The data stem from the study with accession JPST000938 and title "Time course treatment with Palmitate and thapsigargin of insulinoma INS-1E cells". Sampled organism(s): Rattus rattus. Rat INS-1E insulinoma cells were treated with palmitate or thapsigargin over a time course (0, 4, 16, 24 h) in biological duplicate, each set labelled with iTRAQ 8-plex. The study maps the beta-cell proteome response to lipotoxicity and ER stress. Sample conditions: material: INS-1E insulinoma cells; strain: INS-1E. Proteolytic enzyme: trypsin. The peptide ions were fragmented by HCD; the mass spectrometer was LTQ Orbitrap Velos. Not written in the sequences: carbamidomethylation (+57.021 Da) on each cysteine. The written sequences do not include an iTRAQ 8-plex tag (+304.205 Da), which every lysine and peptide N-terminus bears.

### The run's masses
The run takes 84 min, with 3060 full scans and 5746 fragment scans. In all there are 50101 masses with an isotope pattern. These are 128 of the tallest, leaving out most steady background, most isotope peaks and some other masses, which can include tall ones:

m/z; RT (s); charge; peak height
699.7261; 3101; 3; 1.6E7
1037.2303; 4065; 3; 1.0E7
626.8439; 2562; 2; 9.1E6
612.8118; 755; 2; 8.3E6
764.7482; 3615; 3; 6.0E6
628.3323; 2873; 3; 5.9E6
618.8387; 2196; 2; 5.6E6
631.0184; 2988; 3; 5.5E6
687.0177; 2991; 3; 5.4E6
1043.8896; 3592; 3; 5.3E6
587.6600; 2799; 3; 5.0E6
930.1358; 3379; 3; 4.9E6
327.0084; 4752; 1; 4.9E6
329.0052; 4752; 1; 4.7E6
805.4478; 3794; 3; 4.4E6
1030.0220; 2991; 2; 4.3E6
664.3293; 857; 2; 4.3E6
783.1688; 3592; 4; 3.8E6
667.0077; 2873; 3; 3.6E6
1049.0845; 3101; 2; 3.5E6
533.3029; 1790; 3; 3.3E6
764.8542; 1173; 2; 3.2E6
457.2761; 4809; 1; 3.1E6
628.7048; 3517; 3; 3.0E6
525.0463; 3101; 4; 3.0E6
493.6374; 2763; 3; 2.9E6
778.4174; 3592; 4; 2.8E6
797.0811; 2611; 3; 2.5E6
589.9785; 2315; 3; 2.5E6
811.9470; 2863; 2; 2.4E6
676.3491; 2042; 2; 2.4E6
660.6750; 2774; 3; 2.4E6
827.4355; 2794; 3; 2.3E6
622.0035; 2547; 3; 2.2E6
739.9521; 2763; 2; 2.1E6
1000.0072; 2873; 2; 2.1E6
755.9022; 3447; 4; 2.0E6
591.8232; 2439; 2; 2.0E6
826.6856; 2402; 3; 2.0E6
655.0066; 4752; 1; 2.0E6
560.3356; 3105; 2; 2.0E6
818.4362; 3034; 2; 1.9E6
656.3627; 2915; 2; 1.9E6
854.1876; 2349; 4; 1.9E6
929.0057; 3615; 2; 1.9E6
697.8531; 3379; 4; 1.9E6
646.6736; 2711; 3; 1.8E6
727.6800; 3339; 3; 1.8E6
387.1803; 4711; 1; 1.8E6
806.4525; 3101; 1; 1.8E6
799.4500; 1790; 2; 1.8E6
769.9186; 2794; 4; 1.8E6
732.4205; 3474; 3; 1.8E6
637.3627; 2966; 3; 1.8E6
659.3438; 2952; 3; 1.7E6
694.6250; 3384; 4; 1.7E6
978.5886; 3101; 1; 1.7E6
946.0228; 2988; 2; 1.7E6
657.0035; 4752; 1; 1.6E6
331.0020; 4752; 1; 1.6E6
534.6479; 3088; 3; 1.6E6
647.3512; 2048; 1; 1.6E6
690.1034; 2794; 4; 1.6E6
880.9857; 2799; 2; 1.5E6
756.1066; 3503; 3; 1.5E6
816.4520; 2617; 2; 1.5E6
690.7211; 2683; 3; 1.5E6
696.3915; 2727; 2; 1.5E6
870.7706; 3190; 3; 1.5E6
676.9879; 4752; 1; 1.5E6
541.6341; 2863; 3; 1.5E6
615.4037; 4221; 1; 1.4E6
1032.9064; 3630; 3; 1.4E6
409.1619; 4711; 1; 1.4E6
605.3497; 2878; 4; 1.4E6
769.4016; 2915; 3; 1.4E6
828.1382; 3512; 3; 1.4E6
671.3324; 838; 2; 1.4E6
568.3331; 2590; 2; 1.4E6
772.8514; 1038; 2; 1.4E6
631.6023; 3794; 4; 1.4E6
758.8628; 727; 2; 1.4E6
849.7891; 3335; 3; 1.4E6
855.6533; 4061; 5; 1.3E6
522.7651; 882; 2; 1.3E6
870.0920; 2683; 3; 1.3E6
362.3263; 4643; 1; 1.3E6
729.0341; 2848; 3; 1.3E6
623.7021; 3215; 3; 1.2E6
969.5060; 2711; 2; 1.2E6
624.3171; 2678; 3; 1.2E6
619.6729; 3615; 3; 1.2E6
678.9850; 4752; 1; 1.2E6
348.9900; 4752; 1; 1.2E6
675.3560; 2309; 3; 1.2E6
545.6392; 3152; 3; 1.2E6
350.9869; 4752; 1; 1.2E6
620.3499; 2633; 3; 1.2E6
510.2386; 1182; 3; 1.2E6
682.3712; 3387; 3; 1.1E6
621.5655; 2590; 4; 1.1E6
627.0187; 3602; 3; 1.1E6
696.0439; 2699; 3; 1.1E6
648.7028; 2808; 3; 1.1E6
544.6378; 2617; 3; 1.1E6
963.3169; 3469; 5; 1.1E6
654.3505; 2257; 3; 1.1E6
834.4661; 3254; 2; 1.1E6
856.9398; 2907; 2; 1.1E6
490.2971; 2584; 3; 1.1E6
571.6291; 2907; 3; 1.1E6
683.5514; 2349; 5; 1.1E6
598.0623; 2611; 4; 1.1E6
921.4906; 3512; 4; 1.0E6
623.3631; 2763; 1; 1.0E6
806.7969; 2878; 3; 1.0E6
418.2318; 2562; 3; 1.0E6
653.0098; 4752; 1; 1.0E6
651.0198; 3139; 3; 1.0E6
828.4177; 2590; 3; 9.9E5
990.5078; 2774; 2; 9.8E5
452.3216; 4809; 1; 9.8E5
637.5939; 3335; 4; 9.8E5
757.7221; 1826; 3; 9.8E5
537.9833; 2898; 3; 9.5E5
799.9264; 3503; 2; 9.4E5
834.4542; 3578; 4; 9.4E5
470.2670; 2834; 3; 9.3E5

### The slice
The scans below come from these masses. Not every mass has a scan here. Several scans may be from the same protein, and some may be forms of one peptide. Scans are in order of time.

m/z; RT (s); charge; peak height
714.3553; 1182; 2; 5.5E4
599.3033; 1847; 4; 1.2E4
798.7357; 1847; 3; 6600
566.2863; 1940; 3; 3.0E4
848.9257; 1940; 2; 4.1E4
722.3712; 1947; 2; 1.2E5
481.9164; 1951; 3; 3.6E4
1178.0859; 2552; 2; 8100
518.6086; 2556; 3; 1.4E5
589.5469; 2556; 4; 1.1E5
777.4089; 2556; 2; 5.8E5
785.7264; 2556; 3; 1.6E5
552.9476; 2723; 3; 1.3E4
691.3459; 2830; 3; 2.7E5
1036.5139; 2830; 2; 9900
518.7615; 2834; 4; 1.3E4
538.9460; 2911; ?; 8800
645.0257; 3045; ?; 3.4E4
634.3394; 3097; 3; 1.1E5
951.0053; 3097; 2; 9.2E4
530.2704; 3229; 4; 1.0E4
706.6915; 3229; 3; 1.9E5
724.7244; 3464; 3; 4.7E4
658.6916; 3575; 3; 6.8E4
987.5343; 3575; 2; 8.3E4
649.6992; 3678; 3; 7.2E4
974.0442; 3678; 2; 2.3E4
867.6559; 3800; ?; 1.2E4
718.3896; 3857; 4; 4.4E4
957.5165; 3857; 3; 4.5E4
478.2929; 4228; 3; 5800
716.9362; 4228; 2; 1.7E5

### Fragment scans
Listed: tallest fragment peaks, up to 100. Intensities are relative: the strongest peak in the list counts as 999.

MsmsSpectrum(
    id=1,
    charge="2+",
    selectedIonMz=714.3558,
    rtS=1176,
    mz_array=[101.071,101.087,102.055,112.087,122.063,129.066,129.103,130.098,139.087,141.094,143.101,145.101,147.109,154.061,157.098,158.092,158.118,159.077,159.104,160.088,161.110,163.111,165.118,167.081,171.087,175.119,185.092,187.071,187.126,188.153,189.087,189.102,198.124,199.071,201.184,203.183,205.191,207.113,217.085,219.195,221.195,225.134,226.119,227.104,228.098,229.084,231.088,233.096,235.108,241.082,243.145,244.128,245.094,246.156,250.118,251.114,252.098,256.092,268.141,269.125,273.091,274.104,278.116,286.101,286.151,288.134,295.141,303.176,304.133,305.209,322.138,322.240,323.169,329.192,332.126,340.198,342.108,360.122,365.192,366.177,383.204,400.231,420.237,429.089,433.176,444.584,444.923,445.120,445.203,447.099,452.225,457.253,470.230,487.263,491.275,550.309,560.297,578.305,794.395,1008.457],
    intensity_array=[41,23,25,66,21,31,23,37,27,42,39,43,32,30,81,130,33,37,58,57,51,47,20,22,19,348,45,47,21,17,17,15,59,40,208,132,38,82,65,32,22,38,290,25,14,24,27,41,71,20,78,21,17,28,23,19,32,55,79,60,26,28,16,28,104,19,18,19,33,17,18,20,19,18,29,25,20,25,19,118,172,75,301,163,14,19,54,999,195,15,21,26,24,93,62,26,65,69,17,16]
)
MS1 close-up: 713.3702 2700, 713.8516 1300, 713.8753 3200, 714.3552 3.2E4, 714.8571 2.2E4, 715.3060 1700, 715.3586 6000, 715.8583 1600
Possible identities:
1. DASFSESPQR	99%
From: Utrophin (Utrn, G3V7L1, Rattus norvegicus)
Marked peaks:
| m/z | ion |
|---|---|
| 175.119 | y1 |
| 303.176 | y2 |
| 400.231 | y3 |
| 487.263 | y4 |
| 1008.457 | y9 |
| 420.237 | b1 |
| 491.275 | b2 |
| 578.305 | b3 |
| 158.092 | y1-NH3 |
| 286.151 | y2-NH3 |
| 383.204 | y3-NH3 |
| 470.230 | y4-NH3 |
| 560.297 | b3-H2O |
| 794.395 | b5-H2O |
| 550.309 | a3 |
| 304.133 | int(SFS-H2O) |
| 322.138 | int(SFS) |
| 101.071 | imm. Q |
| 102.055 | imm. E |
| 112.087 | imm. R-NH3 |
| 305.209 | cleaved tag |

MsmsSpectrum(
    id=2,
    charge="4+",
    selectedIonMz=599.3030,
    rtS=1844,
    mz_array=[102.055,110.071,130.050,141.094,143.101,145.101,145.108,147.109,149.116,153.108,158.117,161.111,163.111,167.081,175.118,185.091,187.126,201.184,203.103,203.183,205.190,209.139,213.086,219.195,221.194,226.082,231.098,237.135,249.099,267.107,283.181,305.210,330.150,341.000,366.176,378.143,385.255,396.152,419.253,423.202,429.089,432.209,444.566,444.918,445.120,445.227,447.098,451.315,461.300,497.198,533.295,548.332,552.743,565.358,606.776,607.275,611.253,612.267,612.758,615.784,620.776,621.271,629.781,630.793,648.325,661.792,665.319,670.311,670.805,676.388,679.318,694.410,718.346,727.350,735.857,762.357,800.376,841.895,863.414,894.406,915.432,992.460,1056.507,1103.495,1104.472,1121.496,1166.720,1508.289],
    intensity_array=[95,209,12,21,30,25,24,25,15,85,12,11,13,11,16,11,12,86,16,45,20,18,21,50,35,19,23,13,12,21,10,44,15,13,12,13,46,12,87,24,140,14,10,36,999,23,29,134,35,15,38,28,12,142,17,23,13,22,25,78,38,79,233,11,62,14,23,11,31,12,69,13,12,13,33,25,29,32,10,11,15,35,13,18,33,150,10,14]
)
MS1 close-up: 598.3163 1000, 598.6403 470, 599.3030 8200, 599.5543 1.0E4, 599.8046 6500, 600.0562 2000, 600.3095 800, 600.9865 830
Possible identities:
1. NNDNTEEHVLETENK	99%
From: B-cell receptor-associated protein (Bcap29, Q5XIU4, Rattus norvegicus)
Marked peaks:
| m/z | ion |
|---|---|
| 451.315 | y1 |
| 565.358 | y2 |
| 283.181 | y2 2+ |
| 694.410 | y3 |
| 419.253 | b1 |
| 533.295 | b2 |
| 648.325 | b3 |
| 762.357 | b4 |
| 863.414 | b5 |
| 992.460 | b6 |
| 1121.496 | b7 |
| 629.781 | b8 2+ |
| 679.318 | b9 2+ |
| 735.857 | b10 2+ |
| 800.376 | b11 2+ |
| 915.432 | b13 2+ |
| 548.332 | y2-NH3 |
| 676.388 | y3-H2O |
| 1103.495 | b7-H2O |
| 1104.472 | b7-NH3 |
| 620.776 | b8-H2O 2+ |
| 621.271 | b8-NH3 2+ |
| 670.311 | b9-H2O 2+ |
| 670.805 | b9-NH3 2+ |
| 727.350 | b10-NH3 2+ |
| 841.895 | b12-H2O 2+ |
| 366.176 | int(EHV) |
| 378.143 | int(EEH-H2O) |
| 396.152 | int(EEH) |
| 497.198 | int(TEEH) |
| 102.055 | imm. E |
| 110.071 | imm. H |
| 305.210 | cleaved tag |

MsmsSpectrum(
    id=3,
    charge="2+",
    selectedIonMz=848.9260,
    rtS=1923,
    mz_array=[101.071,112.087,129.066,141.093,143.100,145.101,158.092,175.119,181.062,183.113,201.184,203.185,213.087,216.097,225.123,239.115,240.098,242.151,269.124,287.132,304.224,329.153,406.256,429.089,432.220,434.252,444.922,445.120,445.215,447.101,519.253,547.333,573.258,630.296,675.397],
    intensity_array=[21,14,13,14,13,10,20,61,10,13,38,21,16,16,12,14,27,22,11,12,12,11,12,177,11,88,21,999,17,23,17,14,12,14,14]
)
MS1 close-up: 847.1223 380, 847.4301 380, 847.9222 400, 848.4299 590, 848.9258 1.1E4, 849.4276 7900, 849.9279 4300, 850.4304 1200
Possible identities:
1. ELQQVM(ox)ESQER	90%
From: RCG28487 (Gbp7, A6HW64, Rattus norvegicus)
Marked peaks:
| m/z | ion |
|---|---|
| 175.119 | y1 |
| 432.220 | y3 |
| 519.253 | y4 |
| 434.252 | b1 |
| 547.333 | b2 |
| 675.397 | b3 |
| 158.092 | y1-NH3 |
| 287.132 | y2-NH3 |
| 406.256 | a1 |
| 101.071 | imm. Q |
| 112.087 | imm. R-NH3 |

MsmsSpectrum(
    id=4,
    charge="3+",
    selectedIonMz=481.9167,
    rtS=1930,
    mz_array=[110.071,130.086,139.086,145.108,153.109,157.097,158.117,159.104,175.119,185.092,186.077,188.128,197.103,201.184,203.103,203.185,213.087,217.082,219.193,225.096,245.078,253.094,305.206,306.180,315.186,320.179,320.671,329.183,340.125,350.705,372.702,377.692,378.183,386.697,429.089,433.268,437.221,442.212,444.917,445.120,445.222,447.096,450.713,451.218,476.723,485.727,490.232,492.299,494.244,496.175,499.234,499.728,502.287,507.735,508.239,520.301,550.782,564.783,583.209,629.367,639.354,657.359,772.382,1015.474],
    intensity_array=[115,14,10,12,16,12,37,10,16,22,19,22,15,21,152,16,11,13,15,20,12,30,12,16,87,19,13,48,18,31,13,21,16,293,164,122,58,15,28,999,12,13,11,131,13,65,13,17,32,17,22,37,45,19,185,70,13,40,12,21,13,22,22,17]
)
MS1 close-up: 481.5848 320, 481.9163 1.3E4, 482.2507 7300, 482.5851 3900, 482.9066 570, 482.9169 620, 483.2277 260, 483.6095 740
Possible identities:
1. QSHDENLISP	99%
From: Cytosolic Fe-S cluster assembly factor NUBP1 (Nubp1, Q5I0L4, Rattus norvegicus)
Marked peaks:
| m/z | ion |
|---|---|
| 203.103 | y2 |
| 433.268 | b1 |
| 520.301 | b2 |
| 657.359 | b3 |
| 329.183 | b3 2+ |
| 772.382 | b4 |
| 386.697 | b4 2+ |
| 451.218 | b5 2+ |
| 1015.474 | b6 |
| 508.239 | b6 2+ |
| 564.783 | b7 2+ |
| 185.092 | y2-H2O |
| 502.287 | b2-H2O |
| 639.354 | b3-H2O |
| 320.179 | b3-H2O 2+ |
| 320.671 | b3-NH3 2+ |
| 377.692 | b4-H2O 2+ |
| 378.183 | b4-NH3 2+ |
| 442.212 | b5-H2O 2+ |
| 499.234 | b6-H2O 2+ |
| 499.728 | b6-NH3 2+ |
| 629.367 | a3 |
| 197.103 | int(SH-CO) |
| 217.082 | int(DE-CO) |
| 225.096 | int(SH) |
| 245.078 | int(DE) |
| 253.094 | int(HD) |
| 340.125 | int(SHD) |
| 496.175 | int(HDEN) |
| 110.071 | imm. H |
| 305.206 | cleaved tag |

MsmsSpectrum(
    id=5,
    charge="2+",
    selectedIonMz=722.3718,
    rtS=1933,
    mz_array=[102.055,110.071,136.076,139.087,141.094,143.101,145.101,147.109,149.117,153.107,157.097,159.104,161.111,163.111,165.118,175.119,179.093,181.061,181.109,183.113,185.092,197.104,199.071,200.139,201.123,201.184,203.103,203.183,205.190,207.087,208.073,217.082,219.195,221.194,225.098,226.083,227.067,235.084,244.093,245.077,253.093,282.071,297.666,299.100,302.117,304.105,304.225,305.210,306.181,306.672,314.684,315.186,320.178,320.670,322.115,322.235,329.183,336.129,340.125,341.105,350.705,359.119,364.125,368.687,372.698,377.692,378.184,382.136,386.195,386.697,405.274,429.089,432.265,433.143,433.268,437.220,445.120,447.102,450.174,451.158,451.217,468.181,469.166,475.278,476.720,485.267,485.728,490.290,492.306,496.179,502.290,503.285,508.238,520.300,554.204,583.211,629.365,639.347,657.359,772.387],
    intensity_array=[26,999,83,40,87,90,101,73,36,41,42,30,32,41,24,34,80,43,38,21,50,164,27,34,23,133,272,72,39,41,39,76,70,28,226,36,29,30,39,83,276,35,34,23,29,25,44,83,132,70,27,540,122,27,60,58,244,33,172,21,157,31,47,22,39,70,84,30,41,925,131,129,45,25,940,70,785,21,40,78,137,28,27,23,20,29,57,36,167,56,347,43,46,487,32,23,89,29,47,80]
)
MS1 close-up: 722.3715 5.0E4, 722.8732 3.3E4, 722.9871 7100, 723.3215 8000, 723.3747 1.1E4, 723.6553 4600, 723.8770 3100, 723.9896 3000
The same neutral mass as scan 4, in a different charge state and at about the same time. Recurring here: that scan's b1, b2, b3, b4, b5 2+, b6 2+ and y2.
Possible identities:
1. QSHDENLISP	99%
From: Cytosolic Fe-S cluster assembly factor NUBP1 (Nubp1, Q5I0L4, Rattus norvegicus)
Marked peaks:
| m/z | ion |
|---|---|
| 203.103 | y2 |
| 433.268 | b1 |
| 520.300 | b2 |
| 657.359 | b3 |
| 772.387 | b4 |
| 451.217 | b5 2+ |
| 508.238 | b6 2+ |
| 185.092 | y2-H2O |
| 502.290 | b2-H2O |
| 639.347 | b3-H2O |
| 405.274 | a1 |
| 492.306 | a2 |
| 629.365 | a3 |
| 322.115 | int(SHD-H2O) |
| 340.125 | int(SHD) |
| 341.105 | int(DEN-H2O) |
| 359.119 | int(DEN) |
| 364.125 | int(HDE-H2O) |
| 382.136 | int(HDE) |
| 469.166 | int(SHDE) |
| 496.179 | int(HDEN) |
| 102.055 | imm. E |
| 110.071 | imm. H |
| 305.210 | cleaved tag |
| 503.285 | b2-H2O M+1 |

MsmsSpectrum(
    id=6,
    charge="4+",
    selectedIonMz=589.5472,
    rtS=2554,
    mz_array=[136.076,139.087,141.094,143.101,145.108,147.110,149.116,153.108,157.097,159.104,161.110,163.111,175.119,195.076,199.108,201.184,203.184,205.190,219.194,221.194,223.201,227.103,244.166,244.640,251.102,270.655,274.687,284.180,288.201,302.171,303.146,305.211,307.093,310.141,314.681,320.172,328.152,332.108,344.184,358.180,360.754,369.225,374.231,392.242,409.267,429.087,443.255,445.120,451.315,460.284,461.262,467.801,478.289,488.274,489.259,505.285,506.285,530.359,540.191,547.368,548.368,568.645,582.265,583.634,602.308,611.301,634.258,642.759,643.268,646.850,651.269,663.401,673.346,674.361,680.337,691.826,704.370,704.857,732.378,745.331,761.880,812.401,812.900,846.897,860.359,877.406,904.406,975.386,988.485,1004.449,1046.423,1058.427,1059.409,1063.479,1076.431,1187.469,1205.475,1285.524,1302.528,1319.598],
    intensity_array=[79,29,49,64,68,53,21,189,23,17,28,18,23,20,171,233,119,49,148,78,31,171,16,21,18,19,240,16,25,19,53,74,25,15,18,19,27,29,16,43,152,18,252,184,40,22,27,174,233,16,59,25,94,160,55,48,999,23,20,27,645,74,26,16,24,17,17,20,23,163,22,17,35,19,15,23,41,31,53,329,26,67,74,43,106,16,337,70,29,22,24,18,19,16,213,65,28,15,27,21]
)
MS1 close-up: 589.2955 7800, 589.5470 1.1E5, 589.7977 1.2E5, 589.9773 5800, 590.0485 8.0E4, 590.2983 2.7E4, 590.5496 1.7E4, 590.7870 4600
Possible identities:
1. SNPETDDYRYFDPK	99%
From: Sec1 family domain-containing protein 1 (Scfd1, Q62991, Rattus norvegicus)
Marked peaks:
| m/z | ion |
|---|---|
| 451.315 | y1 |
| 548.368 | y2 |
| 274.687 | y2 2+ |
| 663.401 | y3 |
| 646.850 | y7 2+ |
| 704.370 | y8 2+ |
| 761.880 | y9 2+ |
| 812.401 | y10 2+ |
| 392.242 | b1 |
| 506.285 | b2 |
| 732.378 | b4 |
| 1063.479 | b7 |
| 691.826 | b9 2+ |
| 846.897 | b11 2+ |
| 904.406 | b12 2+ |
| 530.359 | y2-H2O |
| 488.274 | b2-H2O |
| 489.259 | b2-NH3 |
| 478.289 | a2 |
| 199.108 | int(PE-CO) |
| 227.103 | int(PE) |
| 310.141 | int(PET-H2O) |
| 320.172 | int(YR) |
| 328.152 | int(PET) |
| 332.108 | int(TDD) |
| 582.265 | int(RYFD) |
| 136.076 | imm. Y |
| 305.211 | cleaved tag |
| 812.900 | y10 2+ M+1 |

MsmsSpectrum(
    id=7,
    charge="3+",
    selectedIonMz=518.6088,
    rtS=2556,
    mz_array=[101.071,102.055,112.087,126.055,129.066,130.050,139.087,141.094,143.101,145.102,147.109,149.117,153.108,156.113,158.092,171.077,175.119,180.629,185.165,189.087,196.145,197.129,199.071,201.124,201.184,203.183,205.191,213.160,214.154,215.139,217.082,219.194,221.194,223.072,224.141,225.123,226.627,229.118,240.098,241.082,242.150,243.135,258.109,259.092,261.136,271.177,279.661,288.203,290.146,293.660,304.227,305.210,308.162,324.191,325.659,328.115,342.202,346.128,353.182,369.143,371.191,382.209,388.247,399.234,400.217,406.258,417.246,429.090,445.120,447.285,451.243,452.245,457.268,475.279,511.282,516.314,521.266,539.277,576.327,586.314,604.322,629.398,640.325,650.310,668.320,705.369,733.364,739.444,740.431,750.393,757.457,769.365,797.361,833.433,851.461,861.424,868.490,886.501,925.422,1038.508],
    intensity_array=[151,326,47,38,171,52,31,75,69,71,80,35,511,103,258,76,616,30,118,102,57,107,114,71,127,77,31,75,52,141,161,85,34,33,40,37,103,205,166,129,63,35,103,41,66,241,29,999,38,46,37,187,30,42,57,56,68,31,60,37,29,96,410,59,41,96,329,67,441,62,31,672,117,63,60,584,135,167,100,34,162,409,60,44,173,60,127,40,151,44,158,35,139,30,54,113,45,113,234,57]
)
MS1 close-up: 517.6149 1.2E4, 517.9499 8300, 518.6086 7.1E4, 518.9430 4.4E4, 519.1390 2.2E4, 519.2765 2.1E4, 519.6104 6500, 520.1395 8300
Possible identities:
1. M(ox)SEEQLVELR	99%
From: Spermatogenesis associated, serine-rich 2 (Spats2, A0A8I6ANK6, Rattus norvegicus)
Marked peaks:
| m/z | ion |
|---|---|
| 175.119 | y1 |
| 288.203 | y2 |
| 417.246 | y3 |
| 516.314 | y4 |
| 629.398 | y5 |
| 757.457 | y6 |
| 886.501 | y7 |
| 452.245 | b1 |
| 539.277 | b2 |
| 668.320 | b3 |
| 797.361 | b4 |
| 925.422 | b5 |
| 1038.508 | b6 |
| 158.092 | y1-NH3 |
| 271.177 | y2-NH3 |
| 399.234 | y3-H2O |
| 400.217 | y3-NH3 |
| 739.444 | y6-H2O |
| 740.431 | y6-NH3 |
| 868.490 | y7-H2O |
| 475.279 | b2-CH4SO |
| 521.266 | b2-H2O |
| 604.322 | b3-CH4SO |
| 650.310 | b3-H2O |
| 733.364 | b4-CH4SO |
| 861.424 | b5-CH4SO |
| 511.282 | a2 |
| 640.325 | a3 |
| 769.365 | a4 |
| 185.165 | int(LV-CO) |
| 189.087 | int(SE-CO) |
| 199.071 | int(SE-H2O) |
| 201.124 | int(VE-CO) |
| 213.160 | int(LV) |
| 214.154 | int(QL-CO) |
| 215.139 | int(EL-CO) |
| 217.082 | int(SE) |
| 225.123 | int(EL-H2O) |
| 229.118 | int(VE) |
| 240.098 | int(EQ-H2O) |
| 241.082 | int(EE-H2O) |
| 242.150 | int(QL) |
| 243.135 | int(EL) |
| 258.109 | int(EQ) |
| 259.092 | int(EE) |
| 324.191 | int(LVE-H2O) |
| 328.115 | int(SEE-H2O) |
| 342.202 | int(LVE) |
| 346.128 | int(SEE) |
| 353.182 | int(EQL-H2O) |
| 371.191 | int(EQL) |
| 101.071 | imm. Q |
| 102.055 | imm. E |
| 112.087 | imm. R-NH3 |
| 305.210 | cleaved tag |

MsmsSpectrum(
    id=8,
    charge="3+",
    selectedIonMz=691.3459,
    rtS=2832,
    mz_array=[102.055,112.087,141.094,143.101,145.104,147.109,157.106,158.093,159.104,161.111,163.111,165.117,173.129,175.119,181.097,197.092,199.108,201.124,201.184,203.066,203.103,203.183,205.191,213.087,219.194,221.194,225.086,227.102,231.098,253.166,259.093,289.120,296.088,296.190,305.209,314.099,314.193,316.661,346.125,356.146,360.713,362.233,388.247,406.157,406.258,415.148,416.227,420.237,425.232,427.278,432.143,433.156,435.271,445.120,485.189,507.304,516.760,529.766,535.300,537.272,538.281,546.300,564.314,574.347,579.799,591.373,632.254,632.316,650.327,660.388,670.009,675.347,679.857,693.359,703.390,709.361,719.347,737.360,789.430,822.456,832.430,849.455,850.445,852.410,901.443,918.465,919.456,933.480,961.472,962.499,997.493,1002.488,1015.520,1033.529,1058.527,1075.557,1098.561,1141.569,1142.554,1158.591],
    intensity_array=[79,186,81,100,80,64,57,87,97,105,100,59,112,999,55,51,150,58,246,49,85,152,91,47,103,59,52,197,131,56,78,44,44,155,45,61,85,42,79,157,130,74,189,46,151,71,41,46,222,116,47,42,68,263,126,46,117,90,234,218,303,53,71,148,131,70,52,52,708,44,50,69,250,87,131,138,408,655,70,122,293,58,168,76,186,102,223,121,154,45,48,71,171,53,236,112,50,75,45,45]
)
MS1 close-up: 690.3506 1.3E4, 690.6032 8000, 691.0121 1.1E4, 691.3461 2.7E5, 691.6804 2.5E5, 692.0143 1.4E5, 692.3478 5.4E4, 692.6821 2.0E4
Possible identities:
1. TEDSLM(ox)PEEEFLRR	99%
From: Splicing factor 3A subunit 1 (Sf3a1, D3ZQM0, Rattus norvegicus)
Marked peaks:
| m/z | ion |
|---|---|
| 175.119 | y1 |
| 591.373 | y4 |
| 296.190 | y4 2+ |
| 360.713 | y5 2+ |
| 849.455 | y6 |
| 425.232 | y6 2+ |
| 1075.557 | y8 |
| 538.281 | y8 2+ |
| 406.258 | b1 |
| 535.300 | b2 |
| 650.327 | b3 |
| 737.360 | b4 |
| 850.445 | b5 |
| 997.493 | b6 |
| 157.106 | y1-H2O |
| 158.093 | y1-NH3 |
| 314.193 | y2-NH3 |
| 427.278 | y3-NH3 |
| 574.347 | y4-NH3 |
| 703.390 | y5-NH3 |
| 416.227 | y6-H2O 2+ |
| 961.472 | y7-NH3 |
| 1058.527 | y8-NH3 |
| 529.766 | y8-NH3 2+ |
| 1158.591 | y9-CH4SO |
| 632.316 | b3-H2O |
| 719.347 | b4-H2O |
| 832.430 | b5-H2O |
| 933.480 | b6-CH4SO |
| 507.304 | a2 |
| 709.361 | a4 |
| 822.456 | a5 |
| 670.009 | prec-CH4SO 3+ |
| 173.129 | int(SL-CO) |
| 199.108 | int(PE-CO) |
| 201.124 | int(SL) |
| 203.066 | int(DS) |
| 227.102 | int(PE) |
| 231.098 | int(EE-CO) |
| 259.093 | int(EE) |
| 356.146 | int(PEE) |
| 406.157 | int(EEF) |
| 485.189 | int(PEEE) |
| 546.300 | int(EFLR) |
| 632.254 | int(PEEEF) |
| 102.055 | imm. E |
| 112.087 | imm. R-NH3 |
| 305.209 | cleaved tag |

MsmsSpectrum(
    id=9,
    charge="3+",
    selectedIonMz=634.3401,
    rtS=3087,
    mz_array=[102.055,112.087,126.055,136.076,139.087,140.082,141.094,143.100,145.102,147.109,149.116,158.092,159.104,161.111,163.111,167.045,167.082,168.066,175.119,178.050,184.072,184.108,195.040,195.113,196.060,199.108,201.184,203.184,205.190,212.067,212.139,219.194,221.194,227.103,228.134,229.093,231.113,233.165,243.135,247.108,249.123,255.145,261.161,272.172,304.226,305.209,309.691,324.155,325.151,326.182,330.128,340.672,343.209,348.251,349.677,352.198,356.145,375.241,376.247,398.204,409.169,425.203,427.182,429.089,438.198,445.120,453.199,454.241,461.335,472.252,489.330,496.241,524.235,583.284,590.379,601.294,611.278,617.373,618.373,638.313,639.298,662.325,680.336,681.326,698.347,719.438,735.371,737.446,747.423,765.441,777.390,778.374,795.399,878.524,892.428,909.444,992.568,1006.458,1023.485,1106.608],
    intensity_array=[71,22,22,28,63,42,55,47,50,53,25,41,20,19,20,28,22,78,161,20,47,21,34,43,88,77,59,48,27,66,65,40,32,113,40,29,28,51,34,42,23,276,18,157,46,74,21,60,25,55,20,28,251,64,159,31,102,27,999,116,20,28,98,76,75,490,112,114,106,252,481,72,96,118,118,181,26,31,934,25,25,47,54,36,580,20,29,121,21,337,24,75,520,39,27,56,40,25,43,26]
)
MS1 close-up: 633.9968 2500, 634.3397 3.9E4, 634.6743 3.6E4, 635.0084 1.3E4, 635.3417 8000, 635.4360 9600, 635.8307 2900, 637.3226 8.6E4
Possible identities:
1. AIEFLNNPPEEAPR	99%
From: La-related protein 7 (Larp7, Q5XI01, Rattus norvegicus)
Marked peaks:
| m/z | ion |
|---|---|
| 175.119 | y1 |
| 272.172 | y2 |
| 343.209 | y3 |
| 472.252 | y4 |
| 601.294 | y5 |
| 698.347 | y6 |
| 349.677 | y6 2+ |
| 795.399 | y7 |
| 398.204 | y7 2+ |
| 909.444 | y8 |
| 1023.485 | y9 |
| 376.247 | b1 |
| 489.330 | b2 |
| 618.373 | b3 |
| 765.441 | b4 |
| 878.524 | b5 |
| 992.568 | b6 |
| 1106.608 | b7 |
| 158.092 | y1-NH3 |
| 255.145 | y2-NH3 |
| 326.182 | y3-NH3 |
| 454.241 | y4-H2O |
| 583.284 | y5-H2O |
| 680.336 | y6-H2O |
| 681.326 | y6-NH3 |
| 340.672 | y6-H2O 2+ |
| 777.390 | y7-H2O |
| 778.374 | y7-NH3 |
| 892.428 | y8-NH3 |
| 1006.458 | y9-NH3 |
| 747.423 | b4-H2O |
| 348.251 | a1 |
| 461.335 | a2 |
| 590.379 | a3 |
| 737.446 | a4 |
| 195.113 | int(PP) |
| 199.108 | int(PE-CO) |
| 227.103 | int(PE) |
| 228.134 | int(LN) |
| 229.093 | int(NN) |
| 233.165 | int(FL-CO) |
| 243.135 | int(IE) |
| 261.161 | int(FL) |
| 324.155 | int(PPE) |
| 330.128 | int(EEA) |
| 356.145 | int(PEE) |
| 427.182 | int(PEEA) |
| 438.198 | int(NPPE) |
| 453.199 | int(PPEE) |
| 524.235 | int(PPEEA) |
| 102.055 | imm. E |
| 112.087 | imm. R-NH3 |
| 305.209 | cleaved tag |

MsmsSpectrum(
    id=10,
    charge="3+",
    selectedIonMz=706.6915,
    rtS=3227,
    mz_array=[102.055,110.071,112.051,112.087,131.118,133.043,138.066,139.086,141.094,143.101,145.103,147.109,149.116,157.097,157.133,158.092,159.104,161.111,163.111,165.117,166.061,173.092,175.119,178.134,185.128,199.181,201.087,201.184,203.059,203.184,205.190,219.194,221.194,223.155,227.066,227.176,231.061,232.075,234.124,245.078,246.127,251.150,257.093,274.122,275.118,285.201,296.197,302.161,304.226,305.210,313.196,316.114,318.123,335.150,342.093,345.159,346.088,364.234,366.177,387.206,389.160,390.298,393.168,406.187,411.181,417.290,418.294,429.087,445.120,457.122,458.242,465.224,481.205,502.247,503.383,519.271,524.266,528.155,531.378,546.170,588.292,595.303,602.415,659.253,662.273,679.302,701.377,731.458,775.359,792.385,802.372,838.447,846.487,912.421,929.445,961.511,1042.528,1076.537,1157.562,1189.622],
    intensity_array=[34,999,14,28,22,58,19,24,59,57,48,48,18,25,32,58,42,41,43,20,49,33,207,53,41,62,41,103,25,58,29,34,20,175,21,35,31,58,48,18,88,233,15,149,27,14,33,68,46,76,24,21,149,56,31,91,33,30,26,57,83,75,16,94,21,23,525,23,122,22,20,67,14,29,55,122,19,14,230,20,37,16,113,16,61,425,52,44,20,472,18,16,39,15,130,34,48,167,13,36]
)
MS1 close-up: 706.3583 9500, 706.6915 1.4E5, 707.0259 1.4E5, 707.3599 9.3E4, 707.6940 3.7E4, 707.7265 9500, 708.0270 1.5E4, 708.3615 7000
Possible identities:
1. LLAEDDDLHLCLACR	99%
From: 3-keto-steroid reductase/17-beta-hydroxysteroid dehydrogenase 7 (Hsd17b7, Q62904, Rattus norvegicus)
Marked peaks:
| m/z | ion |
|---|---|
| 175.119 | y1 |
| 335.150 | y2 |
| 406.187 | y3 |
| 519.271 | y4 |
| 679.302 | y5 |
| 792.385 | y6 |
| 929.445 | y7 |
| 465.224 | y7 2+ |
| 1042.528 | y8 |
| 1157.562 | y9 |
| 418.294 | b1 |
| 531.378 | b2 |
| 602.415 | b3 |
| 731.458 | b4 |
| 846.487 | b5 |
| 961.511 | b6 |
| 1076.537 | b7 |
| 1189.622 | b8 |
| 158.092 | y1-NH3 |
| 318.123 | y2-NH3 |
| 389.160 | y3-NH3 |
| 502.247 | y4-NH3 |
| 662.273 | y5-NH3 |
| 775.359 | y6-NH3 |
| 912.421 | y7-NH3 |
| 390.298 | a1 |
| 503.383 | a2 |
| 157.133 | int(LA-CO) |
| 173.092 | int(AE-CO) |
| 185.128 | int(LA) |
| 201.087 | int(AE) |
| 223.155 | int(LH-CO) |
| 227.066 | int(ED-H2O) |
| 231.061 | int(DD) |
| 232.075 | int(AC) |
| 245.078 | int(ED) |
| 246.127 | int(LC-CO) |
| 251.150 | int(LH) |
| 274.122 | int(LC) |
| 316.114 | int(AED) |
| 345.159 | int(CLA) |
| 346.088 | int(DDD) |
| 364.234 | int(LHL) |
| 366.177 | int(DLH) |
| 387.206 | int(LCL) |
| 411.181 | int(HLC) |
| 458.242 | int(LCLA) |
| 481.205 | int(DDLH) |
| 524.266 | int(LHLC) |
| 102.055 | imm. E |
| 110.071 | imm. H |
| 112.087 | imm. R-NH3 |
| 133.043 | imm. C(cam) |
| 305.210 | cleaved tag |

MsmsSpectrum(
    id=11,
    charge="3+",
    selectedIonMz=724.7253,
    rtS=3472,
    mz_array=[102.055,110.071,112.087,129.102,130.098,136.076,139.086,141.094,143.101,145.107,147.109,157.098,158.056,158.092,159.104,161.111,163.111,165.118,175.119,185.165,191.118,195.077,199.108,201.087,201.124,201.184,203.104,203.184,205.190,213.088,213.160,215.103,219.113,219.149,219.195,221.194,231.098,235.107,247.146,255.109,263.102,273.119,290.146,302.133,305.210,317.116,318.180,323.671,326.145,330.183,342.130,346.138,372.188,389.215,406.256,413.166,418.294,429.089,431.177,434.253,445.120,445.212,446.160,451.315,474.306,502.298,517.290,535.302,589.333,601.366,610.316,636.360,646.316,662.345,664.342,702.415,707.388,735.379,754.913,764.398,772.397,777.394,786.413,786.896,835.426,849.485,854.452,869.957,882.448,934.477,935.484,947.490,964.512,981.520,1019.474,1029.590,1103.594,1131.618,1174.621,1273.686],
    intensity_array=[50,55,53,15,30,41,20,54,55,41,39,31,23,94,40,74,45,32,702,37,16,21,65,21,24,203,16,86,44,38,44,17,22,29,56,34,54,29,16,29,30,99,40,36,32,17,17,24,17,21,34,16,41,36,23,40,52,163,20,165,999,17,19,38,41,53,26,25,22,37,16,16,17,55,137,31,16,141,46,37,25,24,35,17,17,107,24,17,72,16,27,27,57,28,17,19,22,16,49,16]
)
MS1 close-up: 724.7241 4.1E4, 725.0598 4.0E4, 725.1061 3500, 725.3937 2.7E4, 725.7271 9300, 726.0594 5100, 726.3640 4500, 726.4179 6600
Possible identities:
1. ETEAFVARDFTVLVDR	99%
From: Peroxisomal ATPase PEX1 (Pex1, D3ZZB2, Rattus norvegicus)
Marked peaks:
| m/z | ion |
|---|---|
| 175.119 | y1 |
| 290.146 | y2 |
| 389.215 | y3 |
| 502.298 | y4 |
| 601.366 | y5 |
| 702.415 | y6 |
| 849.485 | y7 |
| 964.512 | y8 |
| 754.913 | y13 2+ |
| 869.957 | y15 2+ |
| 434.253 | b1 |
| 535.302 | b2 |
| 664.342 | b3 |
| 735.379 | b4 |
| 882.448 | b5 |
| 981.520 | b6 |
| 662.345 | b9 2+ |
| 786.413 | b11 2+ |
| 158.092 | y1-NH3 |
| 273.119 | y2-NH3 |
| 372.188 | y3-NH3 |
| 947.490 | y8-NH3 |
| 1103.594 | y9-NH3 |
| 1174.621 | y10-NH3 |
| 1273.686 | y11-NH3 |
| 517.290 | b2-H2O |
| 777.394 | b11-H2O 2+ |
| 406.256 | a1 |
| 707.388 | a4 |
| 854.452 | a5 |
| 302.133 | int(TEA) |
| 318.180 | int(AFV) |
| 102.055 | imm. E |
| 112.087 | imm. R-NH3 |
| 305.210 | cleaved tag |

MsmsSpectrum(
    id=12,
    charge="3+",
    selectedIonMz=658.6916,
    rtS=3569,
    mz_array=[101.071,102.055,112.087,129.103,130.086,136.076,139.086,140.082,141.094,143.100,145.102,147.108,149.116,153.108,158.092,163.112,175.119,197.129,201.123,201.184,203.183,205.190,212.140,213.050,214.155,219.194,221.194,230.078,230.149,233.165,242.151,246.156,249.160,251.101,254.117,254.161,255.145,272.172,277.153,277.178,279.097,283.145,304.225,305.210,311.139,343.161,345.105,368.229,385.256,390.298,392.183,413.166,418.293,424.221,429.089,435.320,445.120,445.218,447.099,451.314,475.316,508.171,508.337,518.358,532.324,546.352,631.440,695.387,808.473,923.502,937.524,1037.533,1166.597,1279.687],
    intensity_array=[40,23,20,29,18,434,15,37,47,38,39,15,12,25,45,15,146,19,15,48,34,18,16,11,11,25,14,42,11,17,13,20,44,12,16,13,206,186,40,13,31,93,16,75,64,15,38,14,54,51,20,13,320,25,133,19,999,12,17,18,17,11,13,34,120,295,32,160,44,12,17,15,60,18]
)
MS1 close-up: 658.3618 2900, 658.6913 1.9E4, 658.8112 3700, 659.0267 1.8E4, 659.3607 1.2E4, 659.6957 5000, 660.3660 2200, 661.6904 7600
Possible identities:
1. IQLYDNDIYFIPR	99%
From: Round spermatid basic protein 1-like (Rsbn1l, A0A8I6AD71, Rattus norvegicus)
Marked peaks:
| m/z | ion |
|---|---|
| 175.119 | y1 |
| 272.172 | y2 |
| 385.256 | y3 |
| 532.324 | y4 |
| 695.387 | y5 |
| 808.473 | y6 |
| 923.502 | y7 |
| 1037.533 | y8 |
| 418.293 | b1 |
| 546.352 | b2 |
| 937.524 | b5 |
| 1166.597 | b7 |
| 1279.687 | b8 |
| 158.092 | y1-NH3 |
| 254.161 | y2-H2O |
| 255.145 | y2-NH3 |
| 368.229 | y3-NH3 |
| 390.298 | a1 |
| 518.358 | a2 |
| 631.440 | a3 |
| 214.155 | int(QL-CO) |
| 230.078 | int(DN) |
| 242.151 | int(QL) |
| 249.160 | int(LY-CO) |
| 251.101 | int(YD-CO) |
| 277.153 | int(LY) |
| 279.097 | int(YD) |
| 283.145 | int(YF-CO) |
| 311.139 | int(YF) |
| 343.161 | int(NDI) |
| 345.105 | int(DND) |
| 392.183 | int(LYD) |
| 424.221 | int(IYF) |
| 508.171 | int(YDND) |
| 101.071 | imm. Q |
| 112.087 | imm. R-NH3 |
| 136.076 | imm. Y |
| 305.210 | cleaved tag |

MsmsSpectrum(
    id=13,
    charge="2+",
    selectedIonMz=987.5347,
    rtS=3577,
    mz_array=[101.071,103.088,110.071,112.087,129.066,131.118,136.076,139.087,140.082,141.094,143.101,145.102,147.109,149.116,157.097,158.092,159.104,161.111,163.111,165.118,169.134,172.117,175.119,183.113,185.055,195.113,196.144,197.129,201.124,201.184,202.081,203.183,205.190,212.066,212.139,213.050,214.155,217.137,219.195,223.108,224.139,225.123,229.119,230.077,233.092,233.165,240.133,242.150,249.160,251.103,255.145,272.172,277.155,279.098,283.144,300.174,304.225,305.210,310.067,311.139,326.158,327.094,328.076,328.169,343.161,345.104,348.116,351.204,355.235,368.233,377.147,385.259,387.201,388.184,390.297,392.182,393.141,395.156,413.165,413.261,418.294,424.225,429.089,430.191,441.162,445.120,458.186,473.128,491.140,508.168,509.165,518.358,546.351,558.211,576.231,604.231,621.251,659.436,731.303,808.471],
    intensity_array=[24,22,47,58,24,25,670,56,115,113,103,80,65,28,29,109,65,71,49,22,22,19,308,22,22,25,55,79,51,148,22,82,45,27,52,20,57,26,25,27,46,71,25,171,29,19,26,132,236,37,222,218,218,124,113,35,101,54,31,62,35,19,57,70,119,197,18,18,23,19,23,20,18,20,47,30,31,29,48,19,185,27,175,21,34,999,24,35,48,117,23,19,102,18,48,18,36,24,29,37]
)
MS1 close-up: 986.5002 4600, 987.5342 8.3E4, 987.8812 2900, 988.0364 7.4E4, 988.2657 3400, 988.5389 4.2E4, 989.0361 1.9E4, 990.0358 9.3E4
Same neutral mass as scan 12, in a different charge state and at about the same time. Recurring here: scan 12's b1, b2, y1, y2, y3 and y6.
Possible identities:
1. IQLYDNDIYFIPR	99%
From: Round spermatid basic protein 1-like (Rsbn1l, A0A8I6AD71, Rattus norvegicus)
Marked peaks:
| m/z | ion |
|---|---|
| 175.119 | y1 |
| 272.172 | y2 |
| 385.259 | y3 |
| 808.471 | y6 |
| 418.294 | b1 |
| 546.351 | b2 |
| 659.436 | b3 |
| 158.092 | y1-NH3 |
| 255.145 | y2-NH3 |
| 368.233 | y3-NH3 |
| 390.297 | a1 |
| 518.358 | a2 |
| 343.161 | int(NDI) |
| 345.104 | int(DND) |
| 392.182 | int(LYD) |
| 393.141 | int(YDN) |
| 424.225 | int(IYF) |
| 458.186 | int(DNDI) |
| 508.168 | int(YDND) |
| 101.071 | imm. Q |
| 112.087 | imm. R-NH3 |
| 136.076 | imm. Y |
| 305.210 | cleaved tag |
| 509.165 | int(YDND) M+1 |

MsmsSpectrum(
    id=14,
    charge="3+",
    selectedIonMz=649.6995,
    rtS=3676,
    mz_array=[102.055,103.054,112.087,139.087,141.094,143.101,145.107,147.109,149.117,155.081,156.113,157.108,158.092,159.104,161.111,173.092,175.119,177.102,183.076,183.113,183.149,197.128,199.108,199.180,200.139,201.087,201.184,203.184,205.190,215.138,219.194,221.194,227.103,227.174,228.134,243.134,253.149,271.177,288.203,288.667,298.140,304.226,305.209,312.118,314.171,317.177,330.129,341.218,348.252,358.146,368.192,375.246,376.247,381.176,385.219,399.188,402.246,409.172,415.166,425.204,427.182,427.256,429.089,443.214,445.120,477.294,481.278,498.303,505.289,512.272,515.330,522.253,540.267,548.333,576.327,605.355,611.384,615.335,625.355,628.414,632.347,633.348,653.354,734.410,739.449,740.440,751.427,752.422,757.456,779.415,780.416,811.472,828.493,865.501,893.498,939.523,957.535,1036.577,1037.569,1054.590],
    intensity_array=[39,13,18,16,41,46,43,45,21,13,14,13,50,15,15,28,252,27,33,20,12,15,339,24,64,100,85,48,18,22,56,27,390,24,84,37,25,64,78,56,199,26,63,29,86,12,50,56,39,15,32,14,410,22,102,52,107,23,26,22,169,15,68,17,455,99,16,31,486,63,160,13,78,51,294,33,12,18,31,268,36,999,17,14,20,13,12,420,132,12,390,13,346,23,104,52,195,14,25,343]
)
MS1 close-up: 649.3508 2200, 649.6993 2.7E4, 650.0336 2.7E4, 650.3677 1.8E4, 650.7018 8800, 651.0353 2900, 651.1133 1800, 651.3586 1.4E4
Possible identities:
1. AEAGFLPEAELLNLR	99%
From: Transketolase (Tkt, P50137, Rattus norvegicus)
Marked peaks:
| m/z | ion |
|---|---|
| 175.119 | y1 |
| 288.203 | y2 |
| 402.246 | y3 |
| 515.330 | y4 |
| 628.414 | y5 |
| 757.456 | y6 |
| 828.493 | y7 |
| 957.535 | y8 |
| 1054.590 | y9 |
| 376.247 | b1 |
| 505.289 | b2 |
| 576.327 | b3 |
| 633.348 | b4 |
| 780.416 | b5 |
| 893.498 | b6 |
| 157.108 | y1-H2O |
| 158.092 | y1-NH3 |
| 271.177 | y2-NH3 |
| 385.219 | y3-NH3 |
| 498.303 | y4-NH3 |
| 611.384 | y5-NH3 |
| 739.449 | y6-H2O |
| 811.472 | y7-NH3 |
| 939.523 | y8-H2O |
| 1036.577 | y9-H2O |
| 1037.569 | y9-NH3 |
| 615.335 | b4-H2O |
| 348.252 | a1 |
| 477.294 | a2 |
| 548.333 | a3 |
| 605.355 | a4 |
| 752.422 | a5 |
| 865.501 | a6 |
| 173.092 | int(EA-CO) |
| 183.076 | int(EA-H2O) |
| 199.108 | int(PE-CO) |
| 199.180 | int(LL-CO) |
| 200.139 | int(LN-CO) |
| 201.087 | int(EA) |
| 215.138 | int(EL-CO) |
| 227.103 | int(PE) |
| 227.174 | int(LL) |
| 228.134 | int(LN) |
| 243.134 | int(EL) |
| 298.140 | int(PEA) |
| 312.118 | int(EAE-H2O) |
| 314.171 | int(AEL) |
| 330.129 | int(EAE) |
| 341.218 | int(LLN) |
| 427.182 | int(PEAE) |
| 427.256 | int(AELL) |
| 443.214 | int(EAEL) |
| 540.267 | int(PEAEL) |
| 653.354 | int(PEAELL) |
| 102.055 | imm. E |
| 112.087 | imm. R-NH3 |
| 305.209 | cleaved tag |
| 740.440 | y6-H2O M+1 |

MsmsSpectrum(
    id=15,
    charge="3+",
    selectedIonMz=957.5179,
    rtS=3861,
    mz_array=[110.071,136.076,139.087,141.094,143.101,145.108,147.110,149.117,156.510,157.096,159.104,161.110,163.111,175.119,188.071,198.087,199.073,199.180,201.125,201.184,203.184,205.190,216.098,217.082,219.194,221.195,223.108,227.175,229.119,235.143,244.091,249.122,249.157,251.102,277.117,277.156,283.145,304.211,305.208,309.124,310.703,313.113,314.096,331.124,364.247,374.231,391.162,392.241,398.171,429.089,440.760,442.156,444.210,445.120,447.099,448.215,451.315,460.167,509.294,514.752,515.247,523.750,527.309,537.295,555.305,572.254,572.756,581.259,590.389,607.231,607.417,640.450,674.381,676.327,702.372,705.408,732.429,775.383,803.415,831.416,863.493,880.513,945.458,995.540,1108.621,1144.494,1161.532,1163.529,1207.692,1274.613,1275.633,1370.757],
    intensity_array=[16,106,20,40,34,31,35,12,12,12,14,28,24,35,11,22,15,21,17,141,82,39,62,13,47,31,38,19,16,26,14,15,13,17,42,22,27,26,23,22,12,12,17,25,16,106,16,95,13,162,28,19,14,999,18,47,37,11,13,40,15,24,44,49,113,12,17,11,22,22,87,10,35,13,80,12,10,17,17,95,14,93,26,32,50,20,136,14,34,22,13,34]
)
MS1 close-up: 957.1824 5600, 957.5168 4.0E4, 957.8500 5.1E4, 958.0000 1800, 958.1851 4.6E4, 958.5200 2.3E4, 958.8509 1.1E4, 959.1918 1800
Possible identities:
1. SYFENTDILIYVIDSADRK	99%
From: ADP-ribosylation factor-like protein 3 (Arl3, P37996, Rattus norvegicus)
Marked peaks:
| m/z | ion |
|---|---|
| 451.315 | y1 |
| 607.417 | y2 |
| 304.211 | y2 2+ |
| 880.513 | y5 |
| 440.760 | y5 2+ |
| 995.540 | y6 |
| 1108.621 | y7 |
| 1207.692 | y8 |
| 1370.757 | y9 |
| 392.241 | b1 |
| 555.305 | b2 |
| 702.372 | b3 |
| 831.416 | b4 |
| 945.458 | b5 |
| 1161.532 | b7 |
| 1274.613 | b8 |
| 590.389 | y2-NH3 |
| 705.408 | y3-NH3 |
| 863.493 | y5-NH3 |
| 537.295 | b2-H2O |
| 1144.494 | b7-NH3 |
| 364.247 | a1 |
| 527.309 | a2 |
| 674.381 | a3 |
| 803.415 | a4 |
| 313.113 | int(NTD-H2O) |
| 331.124 | int(NTD) |
| 391.162 | int(FEN) |
| 444.210 | int(NTDI) |
| 460.167 | int(ENTD) |
| 136.076 | imm. Y |
| 305.208 | cleaved tag |
| 1275.633 | b8 M+1 |

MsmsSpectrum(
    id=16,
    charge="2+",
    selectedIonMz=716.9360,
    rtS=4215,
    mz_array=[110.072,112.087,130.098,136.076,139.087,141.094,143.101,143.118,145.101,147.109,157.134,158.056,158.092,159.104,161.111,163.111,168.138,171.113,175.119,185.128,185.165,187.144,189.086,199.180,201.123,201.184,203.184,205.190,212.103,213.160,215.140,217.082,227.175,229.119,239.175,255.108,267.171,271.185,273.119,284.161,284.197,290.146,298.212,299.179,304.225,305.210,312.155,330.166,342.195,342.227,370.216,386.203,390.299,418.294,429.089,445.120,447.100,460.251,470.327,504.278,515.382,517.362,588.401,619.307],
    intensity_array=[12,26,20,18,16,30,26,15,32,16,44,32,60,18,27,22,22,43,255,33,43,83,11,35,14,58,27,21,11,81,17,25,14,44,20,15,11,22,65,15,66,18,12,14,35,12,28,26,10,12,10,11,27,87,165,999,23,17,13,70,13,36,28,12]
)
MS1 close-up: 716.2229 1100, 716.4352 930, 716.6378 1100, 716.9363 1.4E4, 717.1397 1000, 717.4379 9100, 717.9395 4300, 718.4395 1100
Possible identities:
1. LVALLDTLDR	99%
From: Serine/threonine-protein phosphatase 2A activator (Ptpa, A0ABK0L0P6, Rattus norvegicus)
Marked peaks:
| m/z | ion |
|---|---|
| 175.119 | y1 |
| 290.146 | y2 |
| 504.278 | y4 |
| 619.307 | y5 |
| 418.294 | b1 |
| 517.362 | b2 |
| 588.401 | b3 |
| 158.092 | y1-NH3 |
| 273.119 | y2-NH3 |
| 386.203 | y3-NH3 |
| 390.299 | a1 |
| 284.197 | int(VAL) |
| 298.212 | int(ALL) |
| 312.155 | int(LDT-H2O) |
| 330.166 | int(LDT) |
| 112.087 | imm. R-NH3 |
| 305.210 | cleaved tag |

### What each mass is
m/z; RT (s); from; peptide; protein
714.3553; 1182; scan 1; DASFSESPQR; Utrn
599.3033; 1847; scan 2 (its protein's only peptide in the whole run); NNDNTEEHVLETENK; Bcap29 (rests on one peptide)
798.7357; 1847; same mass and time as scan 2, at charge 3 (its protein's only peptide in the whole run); NNDNTEEHVLETENK; Bcap29 (rests on one peptide)
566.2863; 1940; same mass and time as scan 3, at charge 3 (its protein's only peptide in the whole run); ELQQVM(ox)ESQER; Gbp7 (rests on one peptide)
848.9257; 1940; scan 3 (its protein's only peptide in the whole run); ELQQVM(ox)ESQER; Gbp7 (rests on one peptide)
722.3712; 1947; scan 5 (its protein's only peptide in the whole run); QSHDENLISP; Nubp1 (rests on one peptide)
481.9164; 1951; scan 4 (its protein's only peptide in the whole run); QSHDENLISP; Nubp1 (rests on one peptide)
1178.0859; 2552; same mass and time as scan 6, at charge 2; SNPETDDYRYFDPK; Scfd1
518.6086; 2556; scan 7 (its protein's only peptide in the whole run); M(ox)SEEQLVELR; Spats2 (rests on one peptide)
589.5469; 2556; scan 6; SNPETDDYRYFDPK; Scfd1
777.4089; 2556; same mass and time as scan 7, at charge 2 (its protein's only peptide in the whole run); M(ox)SEEQLVELR; Spats2 (rests on one peptide)
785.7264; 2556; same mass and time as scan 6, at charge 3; SNPETDDYRYFDPK; Scfd1
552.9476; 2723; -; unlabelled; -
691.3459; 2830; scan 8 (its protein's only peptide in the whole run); TEDSLM(ox)PEEEFLRR; Sf3a1 (rests on one peptide)
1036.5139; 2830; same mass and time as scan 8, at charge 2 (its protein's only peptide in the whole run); TEDSLM(ox)PEEEFLRR; Sf3a1 (rests on one peptide)
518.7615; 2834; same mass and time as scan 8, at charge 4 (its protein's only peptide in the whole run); TEDSLM(ox)PEEEFLRR; Sf3a1 (rests on one peptide)
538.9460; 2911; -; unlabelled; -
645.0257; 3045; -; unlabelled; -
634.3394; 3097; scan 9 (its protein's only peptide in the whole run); AIEFLNNPPEEAPR; Larp7 (rests on one peptide)
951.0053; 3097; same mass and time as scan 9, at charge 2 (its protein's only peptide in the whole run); AIEFLNNPPEEAPR; Larp7 (rests on one peptide)
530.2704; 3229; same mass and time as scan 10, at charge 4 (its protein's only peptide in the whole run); LLAEDDDLHLCLACR; Hsd17b7 (rests on one peptide)
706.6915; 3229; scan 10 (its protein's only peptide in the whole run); LLAEDDDLHLCLACR; Hsd17b7 (rests on one peptide)
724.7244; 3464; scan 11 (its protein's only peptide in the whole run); ETEAFVARDFTVLVDR; Pex1 (rests on one peptide)
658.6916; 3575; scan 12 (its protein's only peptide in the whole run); IQLYDNDIYFIPR; Rsbn1l (rests on one peptide)
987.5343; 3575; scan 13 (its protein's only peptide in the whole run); IQLYDNDIYFIPR; Rsbn1l (rests on one peptide)
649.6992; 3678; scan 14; AEAGFLPEAELLNLR; Tkt
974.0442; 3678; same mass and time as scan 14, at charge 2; AEAGFLPEAELLNLR; Tkt
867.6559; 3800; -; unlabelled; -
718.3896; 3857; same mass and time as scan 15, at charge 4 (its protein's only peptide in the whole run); SYFENTDILIYVIDSADRK; Arl3 (rests on one peptide)
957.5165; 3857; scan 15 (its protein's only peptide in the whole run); SYFENTDILIYVIDSADRK; Arl3 (rests on one peptide)
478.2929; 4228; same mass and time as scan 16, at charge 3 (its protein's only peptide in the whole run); LVALLDTLDR; Ptpa (rests on one peptide)
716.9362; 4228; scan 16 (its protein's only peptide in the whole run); LVALLDTLDR; Ptpa (rests on one peptide)